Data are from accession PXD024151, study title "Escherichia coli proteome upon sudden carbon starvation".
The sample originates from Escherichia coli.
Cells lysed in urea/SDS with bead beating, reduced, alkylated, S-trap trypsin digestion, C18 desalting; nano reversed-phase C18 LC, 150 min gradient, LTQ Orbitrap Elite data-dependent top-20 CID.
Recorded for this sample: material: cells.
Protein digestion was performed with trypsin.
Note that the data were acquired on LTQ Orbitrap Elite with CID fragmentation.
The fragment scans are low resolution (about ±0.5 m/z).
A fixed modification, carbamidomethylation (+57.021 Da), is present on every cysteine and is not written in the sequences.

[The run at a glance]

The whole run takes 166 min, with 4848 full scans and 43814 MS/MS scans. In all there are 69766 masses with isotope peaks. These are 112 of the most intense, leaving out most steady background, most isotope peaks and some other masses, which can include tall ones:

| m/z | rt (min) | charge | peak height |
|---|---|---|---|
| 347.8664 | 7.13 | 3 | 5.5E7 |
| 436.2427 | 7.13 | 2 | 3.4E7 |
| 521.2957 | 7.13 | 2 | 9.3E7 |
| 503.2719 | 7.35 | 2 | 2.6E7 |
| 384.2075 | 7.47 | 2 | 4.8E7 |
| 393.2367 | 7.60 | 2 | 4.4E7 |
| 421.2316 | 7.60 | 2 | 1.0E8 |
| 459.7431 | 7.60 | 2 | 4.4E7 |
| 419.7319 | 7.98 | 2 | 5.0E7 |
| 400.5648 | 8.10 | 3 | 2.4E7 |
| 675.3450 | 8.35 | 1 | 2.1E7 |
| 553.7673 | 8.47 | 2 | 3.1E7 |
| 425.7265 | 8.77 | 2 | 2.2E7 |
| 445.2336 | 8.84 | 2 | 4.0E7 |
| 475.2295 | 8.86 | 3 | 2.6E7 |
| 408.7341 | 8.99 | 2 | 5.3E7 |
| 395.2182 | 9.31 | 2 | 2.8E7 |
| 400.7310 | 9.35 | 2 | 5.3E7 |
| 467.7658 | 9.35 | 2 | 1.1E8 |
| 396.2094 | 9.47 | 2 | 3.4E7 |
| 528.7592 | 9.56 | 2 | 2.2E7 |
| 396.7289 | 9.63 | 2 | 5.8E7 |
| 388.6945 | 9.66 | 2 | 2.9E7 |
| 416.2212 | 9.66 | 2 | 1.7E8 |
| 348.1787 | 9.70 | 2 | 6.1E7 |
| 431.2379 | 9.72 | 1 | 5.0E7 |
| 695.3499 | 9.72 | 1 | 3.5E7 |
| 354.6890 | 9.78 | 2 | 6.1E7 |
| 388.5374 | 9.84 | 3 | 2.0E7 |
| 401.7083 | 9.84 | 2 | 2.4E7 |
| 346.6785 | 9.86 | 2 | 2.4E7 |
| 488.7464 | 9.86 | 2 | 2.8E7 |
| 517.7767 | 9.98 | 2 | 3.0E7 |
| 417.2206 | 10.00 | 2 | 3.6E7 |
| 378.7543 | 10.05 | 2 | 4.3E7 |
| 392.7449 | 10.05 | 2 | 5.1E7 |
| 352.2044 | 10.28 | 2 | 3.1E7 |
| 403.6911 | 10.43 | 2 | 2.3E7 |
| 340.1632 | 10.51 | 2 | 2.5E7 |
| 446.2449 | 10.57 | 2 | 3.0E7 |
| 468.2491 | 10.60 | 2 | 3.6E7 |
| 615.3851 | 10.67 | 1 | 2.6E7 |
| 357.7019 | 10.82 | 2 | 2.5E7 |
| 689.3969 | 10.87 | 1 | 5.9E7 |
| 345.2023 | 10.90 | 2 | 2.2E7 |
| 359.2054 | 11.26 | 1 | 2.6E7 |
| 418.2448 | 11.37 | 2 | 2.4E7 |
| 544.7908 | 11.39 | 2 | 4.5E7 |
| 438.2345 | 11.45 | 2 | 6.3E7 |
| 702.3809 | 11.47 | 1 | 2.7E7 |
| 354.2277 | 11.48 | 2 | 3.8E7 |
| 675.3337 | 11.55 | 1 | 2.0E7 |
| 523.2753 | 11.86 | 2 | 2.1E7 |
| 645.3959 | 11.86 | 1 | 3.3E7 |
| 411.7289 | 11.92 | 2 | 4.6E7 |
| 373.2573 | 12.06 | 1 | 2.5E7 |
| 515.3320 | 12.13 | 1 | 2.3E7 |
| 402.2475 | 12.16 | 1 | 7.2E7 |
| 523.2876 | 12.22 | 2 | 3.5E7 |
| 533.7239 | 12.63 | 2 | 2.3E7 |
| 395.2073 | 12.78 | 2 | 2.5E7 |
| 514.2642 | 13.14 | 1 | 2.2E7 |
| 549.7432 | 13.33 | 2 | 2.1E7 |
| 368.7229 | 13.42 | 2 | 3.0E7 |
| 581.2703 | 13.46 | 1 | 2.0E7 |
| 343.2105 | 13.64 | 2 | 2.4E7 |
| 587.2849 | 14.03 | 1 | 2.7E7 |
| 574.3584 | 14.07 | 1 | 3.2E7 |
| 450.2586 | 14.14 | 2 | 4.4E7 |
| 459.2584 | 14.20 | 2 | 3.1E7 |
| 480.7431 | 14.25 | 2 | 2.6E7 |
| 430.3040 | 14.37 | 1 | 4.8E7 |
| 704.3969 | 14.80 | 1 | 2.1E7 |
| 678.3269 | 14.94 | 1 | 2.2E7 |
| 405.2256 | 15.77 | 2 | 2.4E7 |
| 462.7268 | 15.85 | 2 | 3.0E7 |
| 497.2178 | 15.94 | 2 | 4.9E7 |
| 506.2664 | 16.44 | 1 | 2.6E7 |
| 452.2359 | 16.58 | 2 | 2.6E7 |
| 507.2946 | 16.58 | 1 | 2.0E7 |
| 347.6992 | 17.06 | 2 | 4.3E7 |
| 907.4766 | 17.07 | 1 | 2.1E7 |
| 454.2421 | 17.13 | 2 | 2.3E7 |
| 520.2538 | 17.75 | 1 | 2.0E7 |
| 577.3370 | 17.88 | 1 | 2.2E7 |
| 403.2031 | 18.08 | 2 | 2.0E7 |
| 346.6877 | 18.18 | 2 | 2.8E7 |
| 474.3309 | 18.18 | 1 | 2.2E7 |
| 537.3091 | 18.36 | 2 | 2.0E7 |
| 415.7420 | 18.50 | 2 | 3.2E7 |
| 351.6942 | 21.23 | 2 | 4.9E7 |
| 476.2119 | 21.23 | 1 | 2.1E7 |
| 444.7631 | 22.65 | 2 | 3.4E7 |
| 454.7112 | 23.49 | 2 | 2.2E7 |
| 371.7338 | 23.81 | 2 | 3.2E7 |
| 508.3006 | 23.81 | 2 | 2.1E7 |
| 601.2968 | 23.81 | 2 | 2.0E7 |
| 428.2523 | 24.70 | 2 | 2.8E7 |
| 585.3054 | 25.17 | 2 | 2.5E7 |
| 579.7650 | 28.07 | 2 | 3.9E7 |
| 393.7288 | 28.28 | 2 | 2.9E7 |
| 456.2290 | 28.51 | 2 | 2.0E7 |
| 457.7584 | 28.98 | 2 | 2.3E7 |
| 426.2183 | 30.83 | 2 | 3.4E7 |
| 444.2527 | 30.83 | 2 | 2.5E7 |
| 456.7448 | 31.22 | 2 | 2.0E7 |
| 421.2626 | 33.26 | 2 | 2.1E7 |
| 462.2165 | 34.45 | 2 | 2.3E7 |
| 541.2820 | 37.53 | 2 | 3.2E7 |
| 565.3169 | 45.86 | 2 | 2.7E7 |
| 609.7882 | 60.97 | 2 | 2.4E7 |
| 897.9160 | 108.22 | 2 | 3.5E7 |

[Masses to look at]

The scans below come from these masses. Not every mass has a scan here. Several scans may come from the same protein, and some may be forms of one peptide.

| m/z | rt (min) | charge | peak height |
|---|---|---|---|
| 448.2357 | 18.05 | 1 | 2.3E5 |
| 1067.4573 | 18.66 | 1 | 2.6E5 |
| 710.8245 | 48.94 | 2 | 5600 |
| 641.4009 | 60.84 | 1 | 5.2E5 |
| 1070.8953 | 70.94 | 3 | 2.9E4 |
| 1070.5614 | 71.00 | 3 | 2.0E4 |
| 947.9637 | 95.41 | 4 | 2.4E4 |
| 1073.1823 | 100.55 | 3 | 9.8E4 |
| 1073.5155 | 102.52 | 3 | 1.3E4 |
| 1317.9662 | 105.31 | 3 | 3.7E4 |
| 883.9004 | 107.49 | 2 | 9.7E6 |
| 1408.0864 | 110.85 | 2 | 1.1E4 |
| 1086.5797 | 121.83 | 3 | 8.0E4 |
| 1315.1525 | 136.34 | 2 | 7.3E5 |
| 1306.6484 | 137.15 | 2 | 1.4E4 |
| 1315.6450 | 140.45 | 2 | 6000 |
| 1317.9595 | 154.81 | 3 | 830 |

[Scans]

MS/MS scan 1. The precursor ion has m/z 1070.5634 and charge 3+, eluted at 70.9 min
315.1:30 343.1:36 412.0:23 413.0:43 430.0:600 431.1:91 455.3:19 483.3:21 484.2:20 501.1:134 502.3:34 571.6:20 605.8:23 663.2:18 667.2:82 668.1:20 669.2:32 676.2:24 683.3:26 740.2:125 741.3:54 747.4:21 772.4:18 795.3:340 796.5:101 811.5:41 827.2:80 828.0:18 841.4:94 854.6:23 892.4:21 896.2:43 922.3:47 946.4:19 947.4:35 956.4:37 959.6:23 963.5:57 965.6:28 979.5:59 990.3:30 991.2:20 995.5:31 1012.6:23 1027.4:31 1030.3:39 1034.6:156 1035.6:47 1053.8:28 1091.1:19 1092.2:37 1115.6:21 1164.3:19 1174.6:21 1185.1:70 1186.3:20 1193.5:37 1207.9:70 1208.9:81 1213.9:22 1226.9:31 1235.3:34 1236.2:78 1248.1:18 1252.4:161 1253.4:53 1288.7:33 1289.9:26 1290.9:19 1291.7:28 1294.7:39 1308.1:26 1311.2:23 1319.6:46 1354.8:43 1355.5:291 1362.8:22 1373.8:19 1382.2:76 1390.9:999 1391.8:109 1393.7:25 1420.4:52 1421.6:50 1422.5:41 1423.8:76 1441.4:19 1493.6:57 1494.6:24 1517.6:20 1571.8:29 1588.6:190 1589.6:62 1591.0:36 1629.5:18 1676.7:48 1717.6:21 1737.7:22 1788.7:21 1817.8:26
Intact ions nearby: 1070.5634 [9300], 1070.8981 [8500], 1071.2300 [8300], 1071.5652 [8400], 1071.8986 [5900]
Assigned peaks: y3-H2O at 315.1, y4-NH3 at 413.0, y4 at 430.0, y4 M+1 at 431.1, y5 at 501.1, y5 M+1 at 502.3, b6 at 667.2, b6 M+1 at 668.1, y8 at 740.2, y8 M+1 at 741.3, b7 at 795.3, b7 M+1 at 796.5, b16²⁺ at 811.5, y9 at 841.4, b8 at 892.4, y10 at 956.4, b9 at 963.5, b20²⁺ at 979.5, y11 at 1027.4, b10 at 1034.6, b10 M+1 at 1035.6, b12-H2O at 1174.6, b24²⁺ at 1185.1, y13 at 1252.4, y13 M+1 at 1253.4, b27²⁺ at 1319.6, b29²⁺ at 1390.9, b15 at 1493.6, b15 M+1 at 1494.6, y17 at 1588.6, y17 M+1 at 1589.6
Peptide matches:
  VRNLLAQPAAGTTEAKPAPAPQADTPAAAPQGE - secure
Protein: Protein HemX (hemX, P09127)

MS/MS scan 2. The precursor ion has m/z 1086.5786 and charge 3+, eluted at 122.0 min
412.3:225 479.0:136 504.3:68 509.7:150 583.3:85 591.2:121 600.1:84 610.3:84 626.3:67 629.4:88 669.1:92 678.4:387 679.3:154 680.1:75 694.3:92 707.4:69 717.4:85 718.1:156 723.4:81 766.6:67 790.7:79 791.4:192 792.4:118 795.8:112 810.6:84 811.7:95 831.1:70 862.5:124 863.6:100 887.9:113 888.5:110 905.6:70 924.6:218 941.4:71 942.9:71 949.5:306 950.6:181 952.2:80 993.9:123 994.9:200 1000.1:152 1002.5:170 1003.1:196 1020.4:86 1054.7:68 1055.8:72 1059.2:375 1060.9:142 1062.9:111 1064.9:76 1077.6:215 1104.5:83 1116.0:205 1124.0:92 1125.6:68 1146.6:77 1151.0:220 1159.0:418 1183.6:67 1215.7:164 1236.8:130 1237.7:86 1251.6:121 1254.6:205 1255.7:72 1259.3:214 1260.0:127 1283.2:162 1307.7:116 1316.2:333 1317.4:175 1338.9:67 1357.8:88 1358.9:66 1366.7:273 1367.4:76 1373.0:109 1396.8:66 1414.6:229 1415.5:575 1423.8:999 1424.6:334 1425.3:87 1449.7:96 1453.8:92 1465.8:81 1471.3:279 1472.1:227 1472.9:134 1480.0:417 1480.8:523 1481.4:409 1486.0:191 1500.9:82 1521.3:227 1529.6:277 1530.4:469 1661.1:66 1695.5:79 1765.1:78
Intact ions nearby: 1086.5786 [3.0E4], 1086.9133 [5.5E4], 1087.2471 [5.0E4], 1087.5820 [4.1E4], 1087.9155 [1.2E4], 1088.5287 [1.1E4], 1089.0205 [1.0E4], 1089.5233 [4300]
Assigned peaks: b4 at 412.3, y4 at 504.3, y6 at 678.4, y6 M+1 at 679.3, y13²⁺ at 717.4, b7-H2O at 723.4, y7 at 791.4, y7 M+1 at 792.4, y15²⁺ at 831.1, y8 at 862.5, y16²⁺ at 887.9, b9 at 941.4, y9 at 949.5, y9 M+1 at 950.6, y17²⁺ at 952.2, y18²⁺ at 1002.5, y28³⁺ at 1020.4, y19²⁺ at 1059.2, y10 at 1077.6, y21²⁺ at 1159.0, y22²⁺ at 1215.7, b12-H2O at 1236.8, b12 at 1254.6, b12 M+1 at 1255.7, y23²⁺ at 1259.3, y24²⁺ at 1316.2, y25²⁺ at 1366.7, y26²⁺ at 1423.8, b14-H2O at 1465.8, y27²⁺ at 1480.8, y15 at 1661.1
Peptide matches:
  AQVINTNSLSLITQNNINKNQSALSSSIER - secure
Protein: Flagellin (fliC, P04949)

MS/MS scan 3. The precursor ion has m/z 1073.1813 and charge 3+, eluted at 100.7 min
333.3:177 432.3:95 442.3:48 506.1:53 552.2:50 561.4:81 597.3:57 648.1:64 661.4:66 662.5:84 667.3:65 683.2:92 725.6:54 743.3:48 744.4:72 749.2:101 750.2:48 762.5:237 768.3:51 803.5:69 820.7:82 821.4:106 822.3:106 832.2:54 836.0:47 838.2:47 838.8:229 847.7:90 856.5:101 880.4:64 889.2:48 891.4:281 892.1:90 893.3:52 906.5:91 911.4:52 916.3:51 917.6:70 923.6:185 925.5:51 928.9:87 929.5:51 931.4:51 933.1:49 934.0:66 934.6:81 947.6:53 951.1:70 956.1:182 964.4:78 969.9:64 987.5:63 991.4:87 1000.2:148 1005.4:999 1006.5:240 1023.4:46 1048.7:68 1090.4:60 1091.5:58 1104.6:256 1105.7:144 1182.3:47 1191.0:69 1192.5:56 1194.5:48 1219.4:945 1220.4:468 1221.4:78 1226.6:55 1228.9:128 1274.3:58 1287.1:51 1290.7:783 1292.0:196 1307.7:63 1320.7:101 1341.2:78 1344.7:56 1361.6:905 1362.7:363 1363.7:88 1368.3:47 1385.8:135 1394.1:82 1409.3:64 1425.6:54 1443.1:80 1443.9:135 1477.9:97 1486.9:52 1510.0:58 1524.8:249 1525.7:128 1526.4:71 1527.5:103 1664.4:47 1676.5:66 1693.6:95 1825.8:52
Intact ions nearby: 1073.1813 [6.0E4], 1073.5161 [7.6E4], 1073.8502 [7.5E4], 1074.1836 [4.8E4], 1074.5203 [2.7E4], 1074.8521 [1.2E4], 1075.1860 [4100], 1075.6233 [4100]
Assigned peaks: y3 at 333.3, y4 at 432.3, y7 at 661.4, y8-H2O at 744.4, b7-H2O at 749.2, y8 at 762.5, b8-NH3 at 821.4, b8 at 838.2, b16²⁺ at 847.7, y9 at 891.4, b17²⁺ at 928.9, b18²⁺ at 964.4, y10-H2O at 987.5, b19²⁺ at 1000.2, y10 at 1005.4, y10 M+1 at 1006.5, y11 at 1104.6, y11 M+1 at 1105.7, b11 at 1194.5, y12 at 1219.4, y12 M+1 at 1220.4, b23²⁺ at 1228.9, y13 at 1290.7, y25²⁺ at 1307.7, b25-H2O²⁺ at 1320.7, y14-NH3 at 1344.7, y14 at 1361.6, y14 M+1 at 1362.7, b27²⁺ at 1394.1, b28²⁺ at 1443.1, b29-H2O²⁺ at 1477.9, b29²⁺ at 1486.9, y15 at 1524.8, y15 M+1 at 1525.7, b30-H2O²⁺ at 1527.5, b16 at 1693.6
Peptide matches:
  GNDTDTYALKDTNGNLYAADVNETTGAVSVK - secure
Protein: Flagellin (fliC, P04949)

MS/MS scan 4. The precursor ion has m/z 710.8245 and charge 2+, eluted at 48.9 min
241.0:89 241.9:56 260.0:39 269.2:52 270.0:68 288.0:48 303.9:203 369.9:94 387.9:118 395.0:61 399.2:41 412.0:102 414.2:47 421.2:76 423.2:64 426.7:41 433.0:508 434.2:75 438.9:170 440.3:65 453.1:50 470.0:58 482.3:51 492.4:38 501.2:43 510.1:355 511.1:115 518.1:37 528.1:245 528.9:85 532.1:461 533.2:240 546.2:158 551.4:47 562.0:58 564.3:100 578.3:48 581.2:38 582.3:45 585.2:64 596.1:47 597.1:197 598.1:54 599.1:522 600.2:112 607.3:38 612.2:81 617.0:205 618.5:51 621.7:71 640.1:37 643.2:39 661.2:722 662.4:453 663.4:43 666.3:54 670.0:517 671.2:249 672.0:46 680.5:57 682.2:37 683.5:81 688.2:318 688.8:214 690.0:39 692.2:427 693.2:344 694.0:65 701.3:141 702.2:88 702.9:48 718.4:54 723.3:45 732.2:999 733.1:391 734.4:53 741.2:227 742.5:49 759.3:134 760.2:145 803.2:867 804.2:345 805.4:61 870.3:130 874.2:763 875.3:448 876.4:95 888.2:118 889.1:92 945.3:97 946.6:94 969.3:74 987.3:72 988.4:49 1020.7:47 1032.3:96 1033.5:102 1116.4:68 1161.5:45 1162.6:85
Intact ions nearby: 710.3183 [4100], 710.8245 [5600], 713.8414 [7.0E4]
Assigned peaks: none
Peptide matches: no reliable match

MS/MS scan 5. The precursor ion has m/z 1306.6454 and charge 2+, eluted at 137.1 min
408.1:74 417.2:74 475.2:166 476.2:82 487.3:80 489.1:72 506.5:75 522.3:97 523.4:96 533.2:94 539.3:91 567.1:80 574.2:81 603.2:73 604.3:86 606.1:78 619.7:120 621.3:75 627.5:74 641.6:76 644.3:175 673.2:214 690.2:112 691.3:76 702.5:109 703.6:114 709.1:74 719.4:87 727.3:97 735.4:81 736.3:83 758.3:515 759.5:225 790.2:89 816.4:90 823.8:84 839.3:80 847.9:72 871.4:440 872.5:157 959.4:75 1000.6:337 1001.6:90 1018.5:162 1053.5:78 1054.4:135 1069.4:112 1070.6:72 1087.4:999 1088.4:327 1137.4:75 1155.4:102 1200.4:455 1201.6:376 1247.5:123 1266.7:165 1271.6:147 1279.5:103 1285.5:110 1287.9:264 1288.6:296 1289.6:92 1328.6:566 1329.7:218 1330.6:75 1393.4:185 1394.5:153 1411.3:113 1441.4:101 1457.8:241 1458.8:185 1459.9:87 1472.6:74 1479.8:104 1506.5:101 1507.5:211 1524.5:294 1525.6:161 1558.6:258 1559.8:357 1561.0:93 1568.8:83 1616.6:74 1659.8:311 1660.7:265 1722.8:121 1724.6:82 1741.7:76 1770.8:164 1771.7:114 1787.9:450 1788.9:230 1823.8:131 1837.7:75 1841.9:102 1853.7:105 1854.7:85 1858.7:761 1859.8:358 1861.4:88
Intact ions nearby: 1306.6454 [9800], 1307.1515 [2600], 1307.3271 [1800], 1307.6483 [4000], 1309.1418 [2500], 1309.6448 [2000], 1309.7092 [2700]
Assigned peaks: none
Peptide matches: unidentified

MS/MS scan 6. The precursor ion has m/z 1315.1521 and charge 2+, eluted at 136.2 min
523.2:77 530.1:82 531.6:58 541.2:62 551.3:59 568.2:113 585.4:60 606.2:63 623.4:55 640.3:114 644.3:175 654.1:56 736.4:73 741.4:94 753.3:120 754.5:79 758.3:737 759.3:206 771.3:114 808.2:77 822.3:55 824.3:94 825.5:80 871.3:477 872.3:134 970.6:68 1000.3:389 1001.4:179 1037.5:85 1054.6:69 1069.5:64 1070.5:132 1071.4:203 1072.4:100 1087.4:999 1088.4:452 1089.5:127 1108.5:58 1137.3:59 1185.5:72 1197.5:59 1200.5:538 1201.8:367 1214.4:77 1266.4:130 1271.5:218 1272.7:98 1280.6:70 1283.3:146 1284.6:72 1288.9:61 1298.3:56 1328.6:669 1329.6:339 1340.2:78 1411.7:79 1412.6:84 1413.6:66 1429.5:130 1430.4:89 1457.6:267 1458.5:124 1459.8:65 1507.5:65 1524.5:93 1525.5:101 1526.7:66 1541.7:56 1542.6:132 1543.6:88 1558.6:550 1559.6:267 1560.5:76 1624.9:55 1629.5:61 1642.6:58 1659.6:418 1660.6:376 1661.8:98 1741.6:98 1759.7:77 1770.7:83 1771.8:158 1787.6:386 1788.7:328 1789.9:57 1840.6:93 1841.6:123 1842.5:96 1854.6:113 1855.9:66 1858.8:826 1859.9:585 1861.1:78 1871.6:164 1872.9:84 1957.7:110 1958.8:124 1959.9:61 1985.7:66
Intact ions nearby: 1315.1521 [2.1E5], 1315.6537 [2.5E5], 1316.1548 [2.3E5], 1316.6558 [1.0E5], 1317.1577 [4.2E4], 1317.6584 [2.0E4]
Assigned peaks: y4 at 530.1, y5 at 644.3, b7-H2O at 654.1, b8-H2O at 753.3, y6 at 758.3, y6 M+1 at 759.3, b8 at 771.3, b9-H2O at 824.3, y7 at 871.3, y7 M+1 at 872.3, y8 at 1000.3, y8 M+1 at 1001.4, y9-H2O at 1069.5, y20-H2O²⁺ or y9-NH3 at 1070.5, b11 at 1071.4, b11 M+1 at 1072.4, y9 at 1087.4, y9 M+1 at 1088.4, y10 at 1200.5, y11 at 1271.5, y12 at 1328.6, y12 M+1 at 1329.6, b15 at 1429.5, b15 M+1 at 1430.4, y13 at 1457.6, y13 M+1 at 1458.5, b16-H2O at 1524.5, b16-NH3 at 1525.5, b16-NH3 M+1 at 1526.7, y14-NH3 at 1541.7, b16 at 1542.6, b16 M+1 at 1543.6, y14 at 1558.6, y14 M+1 at 1559.6, b17 at 1629.5, y15-NH3 at 1642.6, y15 at 1659.6, y15 M+1 at 1660.6, b18-NH3 at 1741.6, y16-NH3 at 1770.7, y16 at 1787.6, y16 M+1 at 1788.7, b19-NH3 at 1854.6, y17 at 1858.8, y17 M+1 at 1859.9, b19 at 1871.6, y18 or a20 at 1957.7, b20 at 1985.7
Peptide matches:
  NANDGISVAQTTEGALSEINNNLQR - secure
Protein: Flagellin (fliC, P04949)

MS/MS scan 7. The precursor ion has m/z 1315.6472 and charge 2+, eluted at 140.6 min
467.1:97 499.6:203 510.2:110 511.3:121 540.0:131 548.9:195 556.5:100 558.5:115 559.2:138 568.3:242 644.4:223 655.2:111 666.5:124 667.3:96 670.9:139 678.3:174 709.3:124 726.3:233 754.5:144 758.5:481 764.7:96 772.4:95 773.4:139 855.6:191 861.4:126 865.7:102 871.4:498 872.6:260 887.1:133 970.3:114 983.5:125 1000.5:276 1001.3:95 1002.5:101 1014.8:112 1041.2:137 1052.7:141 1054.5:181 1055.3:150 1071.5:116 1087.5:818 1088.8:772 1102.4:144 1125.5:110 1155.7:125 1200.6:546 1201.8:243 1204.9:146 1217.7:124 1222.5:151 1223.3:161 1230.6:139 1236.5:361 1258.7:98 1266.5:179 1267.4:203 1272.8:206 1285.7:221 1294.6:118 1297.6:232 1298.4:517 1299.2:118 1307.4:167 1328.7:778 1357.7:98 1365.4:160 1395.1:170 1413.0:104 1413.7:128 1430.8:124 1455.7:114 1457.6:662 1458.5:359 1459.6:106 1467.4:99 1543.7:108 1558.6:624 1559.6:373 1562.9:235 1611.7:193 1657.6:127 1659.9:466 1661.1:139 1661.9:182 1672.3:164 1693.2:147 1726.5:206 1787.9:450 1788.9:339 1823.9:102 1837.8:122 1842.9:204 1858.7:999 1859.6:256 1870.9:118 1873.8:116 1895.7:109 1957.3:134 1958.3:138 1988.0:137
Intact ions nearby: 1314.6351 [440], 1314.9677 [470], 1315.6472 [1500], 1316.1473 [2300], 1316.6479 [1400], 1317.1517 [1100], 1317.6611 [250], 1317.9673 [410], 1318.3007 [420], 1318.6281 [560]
Against scan 6, this peptide measures about 0.99 Da heavier. The peaks in common include that scan's y8, y9, y10, y12, y13, y14, y15 and y16.
Assigned peaks: b6-H2O at 568.3, y5 at 644.4, b7-H2O at 655.2, y6 at 758.5, b8 at 772.4, y7 at 871.4, y7 M+1 at 872.6, y8-NH3 at 983.5, y8 at 1000.5, y8 M+1 at 1001.3, b11-H2O at 1054.5, y9 at 1087.5, y10 at 1200.6, y10 M+1 at 1201.8, y23²⁺ at 1223.3, y24²⁺ at 1258.7, y12 at 1328.7, b15-NH3 at 1413.7, y13 at 1457.6, y13 M+1 at 1458.5, b16 at 1543.7, y14 at 1558.6, y14 M+1 at 1559.6, y15 at 1659.9, y16 at 1787.9, y16 M+1 at 1788.9
Peptide matches:
  NAN(deam)DGISVAQTTEGALSEINNNLQR - uncertain
  N(deam)ANDGISVAQTTEGALSEINNNLQR - outside chance
The peaks do not settle the modification site.
Protein: Flagellin (fliC, P04949)

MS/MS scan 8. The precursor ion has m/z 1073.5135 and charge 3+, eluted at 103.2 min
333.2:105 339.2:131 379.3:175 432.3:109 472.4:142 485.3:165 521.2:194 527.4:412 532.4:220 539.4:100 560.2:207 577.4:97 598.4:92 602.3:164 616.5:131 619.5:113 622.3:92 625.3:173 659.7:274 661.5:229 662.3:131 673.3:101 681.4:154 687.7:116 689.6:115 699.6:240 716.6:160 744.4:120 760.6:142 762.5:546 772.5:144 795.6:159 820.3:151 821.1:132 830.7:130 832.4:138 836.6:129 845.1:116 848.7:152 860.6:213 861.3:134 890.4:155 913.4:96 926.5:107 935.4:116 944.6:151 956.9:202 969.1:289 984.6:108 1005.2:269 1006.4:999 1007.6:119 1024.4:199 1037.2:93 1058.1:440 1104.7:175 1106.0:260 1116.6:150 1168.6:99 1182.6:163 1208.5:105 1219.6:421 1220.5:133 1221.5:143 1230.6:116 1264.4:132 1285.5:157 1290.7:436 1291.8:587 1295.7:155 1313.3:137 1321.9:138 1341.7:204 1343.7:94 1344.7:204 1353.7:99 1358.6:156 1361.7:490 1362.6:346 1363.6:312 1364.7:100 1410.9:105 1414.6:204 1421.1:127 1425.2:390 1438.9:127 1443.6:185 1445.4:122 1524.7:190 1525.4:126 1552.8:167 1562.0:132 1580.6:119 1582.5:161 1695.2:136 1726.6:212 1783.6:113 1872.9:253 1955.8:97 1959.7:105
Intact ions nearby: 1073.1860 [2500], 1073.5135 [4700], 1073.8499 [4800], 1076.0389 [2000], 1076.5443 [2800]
Against scan 3, the neutral mass is about 1.00 Da heavier. Recurring here: that scan's y4, y7, y8, y11, y12, y13, y14 and y15.
Assigned peaks: y3 at 333.2, y4 at 432.3, y5-H2O or b5-H2O at 485.3, y6 at 560.2, y7 at 661.5, y14²⁺ at 681.4, y8-H2O at 744.4, y8 at 762.5, b8-H2O at 820.3, y27³⁺ at 944.6, b20²⁺ at 1058.1, y11 at 1104.7, y12 at 1219.6, y12 M+1 at 1220.5, y13 at 1290.7, b12 at 1295.7, y14-H2O at 1343.7, y14-NH3 at 1344.7, b26²⁺ or y26²⁺ at 1358.6, y14 at 1361.7, y14 M+1 at 1362.6, b28²⁺ at 1443.6, y15 at 1524.7
Peptide matches:
  GNDTDTYALKDTN(deam)GNLYAADVNETTGAVSVK - favoured
  GNDTDTYALKDTNGN(deam)LYAADVNETTGAVSVK - outside chance
  GN(deam)DTDTYALKDTNGNLYAADVNETTGAVSVK - outside chance
  GNDTDTYALKDTNGNLYAADVNETTGAVSVK picked at isotope +1 - outside chance
Protein: Flagellin (fliC, P04949)

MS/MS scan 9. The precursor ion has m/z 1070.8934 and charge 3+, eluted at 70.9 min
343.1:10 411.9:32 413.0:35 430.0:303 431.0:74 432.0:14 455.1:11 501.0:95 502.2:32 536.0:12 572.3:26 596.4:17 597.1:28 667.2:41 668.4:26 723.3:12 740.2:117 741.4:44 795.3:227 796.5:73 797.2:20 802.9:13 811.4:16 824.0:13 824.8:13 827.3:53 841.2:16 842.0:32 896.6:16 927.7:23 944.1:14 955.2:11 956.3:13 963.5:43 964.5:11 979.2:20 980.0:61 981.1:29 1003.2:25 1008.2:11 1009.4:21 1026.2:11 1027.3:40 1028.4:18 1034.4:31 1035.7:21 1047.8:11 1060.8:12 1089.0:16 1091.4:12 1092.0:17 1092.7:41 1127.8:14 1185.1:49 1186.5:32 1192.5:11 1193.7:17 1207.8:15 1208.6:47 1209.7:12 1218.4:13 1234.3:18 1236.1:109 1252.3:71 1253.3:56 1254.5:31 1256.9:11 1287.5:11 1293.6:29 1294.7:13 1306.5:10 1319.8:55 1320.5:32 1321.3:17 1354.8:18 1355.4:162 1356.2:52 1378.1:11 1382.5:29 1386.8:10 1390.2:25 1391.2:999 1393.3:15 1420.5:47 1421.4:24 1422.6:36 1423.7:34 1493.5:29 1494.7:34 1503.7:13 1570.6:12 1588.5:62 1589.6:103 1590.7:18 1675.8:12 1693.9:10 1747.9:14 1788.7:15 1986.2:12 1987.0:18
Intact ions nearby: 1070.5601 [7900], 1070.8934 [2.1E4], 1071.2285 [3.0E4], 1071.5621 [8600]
Assigned peaks: y4-H2O at 411.9, y4-NH3 at 413.0, y4 at 430.0, y4 M+1 at 431.0, y5 at 501.0, b6 at 667.2, y8 at 740.2, b7 at 795.3, b7 M+1 at 796.5, b9 at 963.5, b9 M+1 at 964.5, y11 at 1027.3, y11 M+1 at 1028.4, b10 at 1034.4, b24²⁺ at 1185.1, b25²⁺ at 1236.1, y13 at 1252.3, y13 M+1 at 1253.3, b13 at 1293.6, b13 M+1 at 1294.7, b27²⁺ at 1319.8, b29²⁺ at 1391.2, b14 at 1422.6, b14 M+1 at 1423.7, y17 at 1588.5
Peptide matches:
  VRNLLAQPAAGTTEAKPAPAPQADTPAAAPQGE picked at isotope +1 - outside chance
  VRN(deam)LLAQPAAGTTEAKPAPAPQADTPAAAPQGE - outside chance
  VRNLLAQ(deam)PAAGTTEAKPAPAPQADTPAAAPQGE - outside chance
  VRNLLAQPAAGTTEAKPAPAPQ(deam)ADTPAAAPQGE - outside chance
Protein: Protein HemX (hemX, P09127), if the peptide is right

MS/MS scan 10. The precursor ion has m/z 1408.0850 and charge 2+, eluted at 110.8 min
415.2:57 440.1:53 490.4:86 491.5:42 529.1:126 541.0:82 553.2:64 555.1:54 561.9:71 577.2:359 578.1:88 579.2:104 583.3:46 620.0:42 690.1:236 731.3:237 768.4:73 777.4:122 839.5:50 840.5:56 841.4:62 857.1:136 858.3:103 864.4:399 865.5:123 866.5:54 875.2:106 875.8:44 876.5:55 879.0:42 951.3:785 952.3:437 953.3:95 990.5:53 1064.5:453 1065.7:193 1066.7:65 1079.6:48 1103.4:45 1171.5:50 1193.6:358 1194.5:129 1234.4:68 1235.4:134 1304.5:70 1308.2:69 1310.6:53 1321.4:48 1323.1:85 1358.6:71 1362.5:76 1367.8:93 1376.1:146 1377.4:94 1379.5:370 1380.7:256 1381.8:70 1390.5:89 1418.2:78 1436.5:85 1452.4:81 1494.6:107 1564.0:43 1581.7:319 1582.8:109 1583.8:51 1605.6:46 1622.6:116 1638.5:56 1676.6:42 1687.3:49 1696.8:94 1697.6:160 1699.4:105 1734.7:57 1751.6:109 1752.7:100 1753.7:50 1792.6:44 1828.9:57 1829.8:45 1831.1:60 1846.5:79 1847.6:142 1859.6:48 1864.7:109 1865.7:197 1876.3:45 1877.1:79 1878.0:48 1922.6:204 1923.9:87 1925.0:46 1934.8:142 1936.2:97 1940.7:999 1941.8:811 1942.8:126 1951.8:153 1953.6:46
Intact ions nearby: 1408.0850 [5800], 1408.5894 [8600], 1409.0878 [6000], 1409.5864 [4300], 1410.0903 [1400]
Assigned peaks: y3 at 490.4, b5 at 529.1, y4 at 577.2, y4 M+1 at 578.1, y5 at 690.1, b7 at 731.3, y6 at 777.4, b9-H2O at 857.1, y7 at 864.4, y7 M+1 at 865.5, b9 at 875.2, y8 at 951.3, y8 M+1 at 952.3, y9 at 1064.5, y9 M+1 at 1065.7, y10 at 1193.6, y10 M+1 at 1194.5, b12 at 1234.4, b13 at 1321.4, y12-NH3 at 1362.5, y12 at 1379.5, y12 M+1 at 1380.7, b14 at 1436.5, y13 at 1494.6, y14 at 1581.7, y14 M+1 at 1582.8, b16-NH3 at 1605.6, b16 at 1622.6, y15 at 1696.8, b17 at 1751.6, b17 M+1 at 1752.7, b18-H2O at 1846.5, b18-NH3 at 1847.6, b18 at 1864.7, y17-H2O at 1922.6, y17 at 1940.7, y17 M+1 at 1941.8, b19 at 1951.8
Peptide matches:
  LADNDSDGSPM(ox)DSDGEELSSSISEWR - secure
Protein: Protein HemX (hemX, P09127)

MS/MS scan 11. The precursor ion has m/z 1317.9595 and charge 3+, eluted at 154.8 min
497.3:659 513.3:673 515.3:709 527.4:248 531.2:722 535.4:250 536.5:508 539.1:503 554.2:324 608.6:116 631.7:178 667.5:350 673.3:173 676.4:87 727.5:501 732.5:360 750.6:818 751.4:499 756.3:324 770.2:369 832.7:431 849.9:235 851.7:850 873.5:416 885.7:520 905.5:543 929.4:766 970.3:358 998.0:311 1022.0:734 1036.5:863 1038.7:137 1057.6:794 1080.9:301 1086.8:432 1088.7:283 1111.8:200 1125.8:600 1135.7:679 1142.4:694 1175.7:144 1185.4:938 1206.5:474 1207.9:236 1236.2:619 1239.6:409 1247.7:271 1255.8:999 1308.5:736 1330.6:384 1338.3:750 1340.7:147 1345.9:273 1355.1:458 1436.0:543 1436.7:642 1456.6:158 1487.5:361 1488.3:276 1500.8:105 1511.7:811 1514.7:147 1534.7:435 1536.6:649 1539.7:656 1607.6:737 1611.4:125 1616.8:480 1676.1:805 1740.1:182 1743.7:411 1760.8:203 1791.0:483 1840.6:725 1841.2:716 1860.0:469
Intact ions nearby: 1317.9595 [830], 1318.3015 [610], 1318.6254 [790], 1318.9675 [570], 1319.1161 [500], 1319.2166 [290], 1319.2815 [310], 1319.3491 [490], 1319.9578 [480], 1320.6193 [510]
Assigned peaks: b7 at 673.3, y7 at 750.6, y20²⁺ at 970.3, y11 at 1135.7, y12 at 1206.5, b12 at 1255.8, y15 at 1436.0, y32²⁺ at 1611.4, b17 at 1740.1, y37²⁺ at 1840.6
Peptide matches:
  ITGGDNDGKYYAVTVANDGTVTMATGATANATVTDANTTK picked at isotope +1 - outside chance
  ITGGDNDGKYYAVTVANDGTVTMATGATANATVTDAN(deam)TTK - outside chance
  ITGGDN(deam)DGKYYAVTVANDGTVTMATGATANATVTDANTTK - outside chance
  ITGGDNDGKYYAVTVANDGTVTMATGATAN(deam)ATVTDANTTK - outside chance
Protein: Flagellin (fliC, P04949), if the peptide is right

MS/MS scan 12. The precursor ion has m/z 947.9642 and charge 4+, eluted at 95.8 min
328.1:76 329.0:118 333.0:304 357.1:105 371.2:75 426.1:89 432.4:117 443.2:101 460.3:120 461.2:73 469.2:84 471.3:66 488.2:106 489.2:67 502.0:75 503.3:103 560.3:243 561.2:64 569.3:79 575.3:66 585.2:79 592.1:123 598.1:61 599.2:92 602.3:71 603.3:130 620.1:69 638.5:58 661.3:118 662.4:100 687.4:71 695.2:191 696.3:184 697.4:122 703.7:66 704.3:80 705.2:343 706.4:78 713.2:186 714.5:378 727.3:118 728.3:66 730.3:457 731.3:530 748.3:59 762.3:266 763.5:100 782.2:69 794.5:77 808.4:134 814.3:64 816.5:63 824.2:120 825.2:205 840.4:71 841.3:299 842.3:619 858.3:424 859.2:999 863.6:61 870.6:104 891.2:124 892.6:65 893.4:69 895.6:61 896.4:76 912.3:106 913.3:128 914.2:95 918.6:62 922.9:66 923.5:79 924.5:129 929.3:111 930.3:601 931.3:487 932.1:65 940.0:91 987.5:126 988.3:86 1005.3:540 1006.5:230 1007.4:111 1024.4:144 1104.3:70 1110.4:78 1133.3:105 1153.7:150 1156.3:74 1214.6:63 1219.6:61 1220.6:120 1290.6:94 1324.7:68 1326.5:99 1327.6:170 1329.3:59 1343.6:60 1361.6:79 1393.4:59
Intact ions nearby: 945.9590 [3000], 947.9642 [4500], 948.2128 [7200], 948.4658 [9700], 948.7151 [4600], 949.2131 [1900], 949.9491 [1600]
Compared with scan 3, this peptide measures about 571.31 Da heavier. Recurring here: that scan's y3, y7, y8, y9, y10, y12, y13 and y14. Moved by the same mass, divided by the ion's charge: that scan's b17²⁺ to 1214.6 (b22²⁺ here).
Assigned peaks: a3 at 329.0, y3 at 333.0, b3 at 357.1, b4-H2O at 426.1, y5 or y10²⁺ at 503.3, y6 at 560.3, y6 M+1 at 561.2, y7 at 661.3, b13²⁺ at 705.2, y8 at 762.3, y8 M+1 at 763.5, b8-NH3 at 841.3, b8 at 858.3, y9 at 891.2, y10 at 1005.3, y10 M+1 at 1006.5, b22²⁺ at 1214.6, y12 at 1219.6, y13 at 1290.6, y14 at 1361.6
Peptide matches:
  LQDSKGNDTDTYALKDTNGNLYAADVNETTGAVSVK - probable
Protein: Flagellin (fliC, P04949)

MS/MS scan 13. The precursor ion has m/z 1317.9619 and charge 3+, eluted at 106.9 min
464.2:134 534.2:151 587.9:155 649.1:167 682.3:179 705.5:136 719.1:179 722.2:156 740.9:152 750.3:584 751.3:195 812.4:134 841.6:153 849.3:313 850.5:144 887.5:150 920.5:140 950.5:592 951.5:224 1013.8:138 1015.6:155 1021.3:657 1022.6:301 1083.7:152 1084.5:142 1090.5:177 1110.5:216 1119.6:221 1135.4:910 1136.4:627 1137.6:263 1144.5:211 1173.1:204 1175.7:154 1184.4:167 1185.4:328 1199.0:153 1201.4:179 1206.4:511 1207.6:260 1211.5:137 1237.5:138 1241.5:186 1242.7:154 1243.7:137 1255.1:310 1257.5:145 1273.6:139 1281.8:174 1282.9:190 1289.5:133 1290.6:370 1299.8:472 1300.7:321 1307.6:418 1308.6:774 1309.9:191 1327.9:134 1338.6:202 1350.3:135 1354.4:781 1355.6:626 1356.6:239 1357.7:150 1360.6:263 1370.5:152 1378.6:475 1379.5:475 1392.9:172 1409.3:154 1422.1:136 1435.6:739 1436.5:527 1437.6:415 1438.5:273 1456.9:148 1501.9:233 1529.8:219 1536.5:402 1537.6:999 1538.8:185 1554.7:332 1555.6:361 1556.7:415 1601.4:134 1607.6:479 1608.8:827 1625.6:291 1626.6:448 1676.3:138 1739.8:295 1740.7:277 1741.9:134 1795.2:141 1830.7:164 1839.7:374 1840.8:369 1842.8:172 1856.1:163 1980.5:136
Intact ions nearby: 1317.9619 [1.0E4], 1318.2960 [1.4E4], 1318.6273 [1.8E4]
Assigned peaks: y5 at 534.2, y6 at 649.1, y7 at 750.3, y7 M+1 at 751.3, y8 at 849.3, y8 M+1 at 850.5, y19²⁺ at 920.5, y9 at 950.5, y9 M+1 at 951.5, y10 at 1021.3, y11 at 1135.4, y11 M+1 at 1136.4, b23²⁺ at 1173.1, b11 at 1185.4, y25²⁺ at 1199.0, y12 at 1206.4, y12 M+1 at 1207.6, y13-H2O at 1289.5, y13 at 1307.6, y14 at 1378.6, y14 M+1 at 1379.5, b29²⁺ at 1409.3, y15 at 1435.6, y15 M+1 at 1436.5, b31²⁺ at 1501.9, y16 at 1536.5, b15-H2O at 1537.6, b15-H2O M+1 at 1538.8, b15 at 1555.6, b15 M+1 at 1556.7, y17 at 1607.6, b16 at 1626.6, y19 at 1839.7
Peptide matches:
  ITGGDN(deam)DGKYYAVTVANDGTVTMATGATANATVTDANTTK - outside chance
  ITGGDNDGKYYAVTVAN(deam)DGTVTMATGATANATVTDANTTK - outside chance
The peaks do not settle the modification site.
Protein: Flagellin (fliC, P04949), if the peptide is right

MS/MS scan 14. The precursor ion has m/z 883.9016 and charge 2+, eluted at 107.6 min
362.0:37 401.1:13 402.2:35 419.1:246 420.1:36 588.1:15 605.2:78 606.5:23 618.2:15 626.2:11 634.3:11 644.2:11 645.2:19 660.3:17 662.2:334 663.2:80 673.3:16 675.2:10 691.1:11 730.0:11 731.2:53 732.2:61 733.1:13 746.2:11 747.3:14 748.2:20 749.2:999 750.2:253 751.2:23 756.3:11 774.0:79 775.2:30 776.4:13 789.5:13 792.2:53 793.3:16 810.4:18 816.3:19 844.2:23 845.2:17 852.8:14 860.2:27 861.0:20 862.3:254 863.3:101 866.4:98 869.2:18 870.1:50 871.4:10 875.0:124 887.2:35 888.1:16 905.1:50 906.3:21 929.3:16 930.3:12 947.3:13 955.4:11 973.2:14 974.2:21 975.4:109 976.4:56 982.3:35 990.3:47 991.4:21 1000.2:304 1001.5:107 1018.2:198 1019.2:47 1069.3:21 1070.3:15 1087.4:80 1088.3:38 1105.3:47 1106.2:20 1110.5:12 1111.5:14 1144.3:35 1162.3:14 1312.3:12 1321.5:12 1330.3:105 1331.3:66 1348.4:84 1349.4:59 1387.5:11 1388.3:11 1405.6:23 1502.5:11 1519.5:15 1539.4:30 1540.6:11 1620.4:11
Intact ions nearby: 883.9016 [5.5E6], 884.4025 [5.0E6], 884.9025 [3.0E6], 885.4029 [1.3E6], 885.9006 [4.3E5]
Assigned peaks: y6-H2O at 731.2, y6-NH3 at 732.2, y6-NH3 M+1 at 733.1, y6 at 749.2, y6 M+1 at 750.2, y7-H2O at 844.2, y7 at 862.3, y7 M+1 at 863.3, precursor-H2O²⁺ at 875.0, b8-H2O at 887.2, b8 at 905.1, b8 M+1 at 906.3, a9 at 990.3, b9-H2O at 1000.2, b9-NH3 at 1001.5, b9 at 1018.2, b9 M+1 at 1019.2, a10 at 1105.3, y10-NH3 at 1144.3
Peptide matches:
  NVNMM(ox)EVAIDEACVR - favoured
  NVNM(ox)MEVAIDEACVR - outside chance
The peaks do not settle the modification site.
Protein: Phosphate-specific transport system accessory protein PhoU (phoU, P0A9K7)

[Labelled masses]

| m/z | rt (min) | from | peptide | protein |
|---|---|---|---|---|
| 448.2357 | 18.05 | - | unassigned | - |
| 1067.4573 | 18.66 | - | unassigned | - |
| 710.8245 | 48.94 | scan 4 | unassigned | - |
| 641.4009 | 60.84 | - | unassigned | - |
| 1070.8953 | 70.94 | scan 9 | VRNLLAQPAAGTTEAKPAPAPQADTPAAAPQGE picked at isotope +1 (only a guess) | hemX, if the peptide is right |
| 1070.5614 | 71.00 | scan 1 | VRNLLAQPAAGTTEAKPAPAPQADTPAAAPQGE | hemX |
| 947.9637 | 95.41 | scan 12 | LQDSKGNDTDTYALKDTNGNLYAADVNETTGAVSVK | fliC |
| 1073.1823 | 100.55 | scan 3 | GNDTDTYALKDTNGNLYAADVNETTGAVSVK | fliC |
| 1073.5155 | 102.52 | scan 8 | GNDTDTYALKDTN(deam)GNLYAADVNETTGAVSVK (modification uncertain) | fliC |
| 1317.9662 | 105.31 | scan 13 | ITGGDN(deam)DGKYYAVTVANDGTVTMATGATANATVTDANTTK (only a guess) | fliC, if the peptide is right |
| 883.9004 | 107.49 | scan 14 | NVNMM(ox)EVAIDEACVR (site uncertain) | phoU |
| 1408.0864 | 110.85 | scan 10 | LADNDSDGSPM(ox)DSDGEELSSSISEWR | hemX |
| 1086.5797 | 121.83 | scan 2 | AQVINTNSLSLITQNNINKNQSALSSSIER | fliC |
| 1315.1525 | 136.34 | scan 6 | NANDGISVAQTTEGALSEINNNLQR | fliC |
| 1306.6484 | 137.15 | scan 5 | unassigned | - |
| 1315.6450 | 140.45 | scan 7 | NAN(deam)DGISVAQTTEGALSEINNNLQR (site uncertain) | fliC |
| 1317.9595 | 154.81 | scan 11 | ITGGDNDGKYYAVTVANDGTVTMATGATANATVTDANTTK picked at isotope +1 (only a guess) | fliC, if the peptide is right |

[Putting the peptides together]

- Scans 1 and 10: 2 peptides of Protein HemX (hemX, P09127). These scans cover residues 218-243 and 361-393 of its 393 residues. Scan 9 may belong here too.
- Scans 2, 3, 6, 7, 8 and 12: 4 peptides of Flagellin (fliC, P04949). These scans cover residues 2-31, 67-91 and 307-342 of its 498 residues. Scans 11 and 13 may belong here too.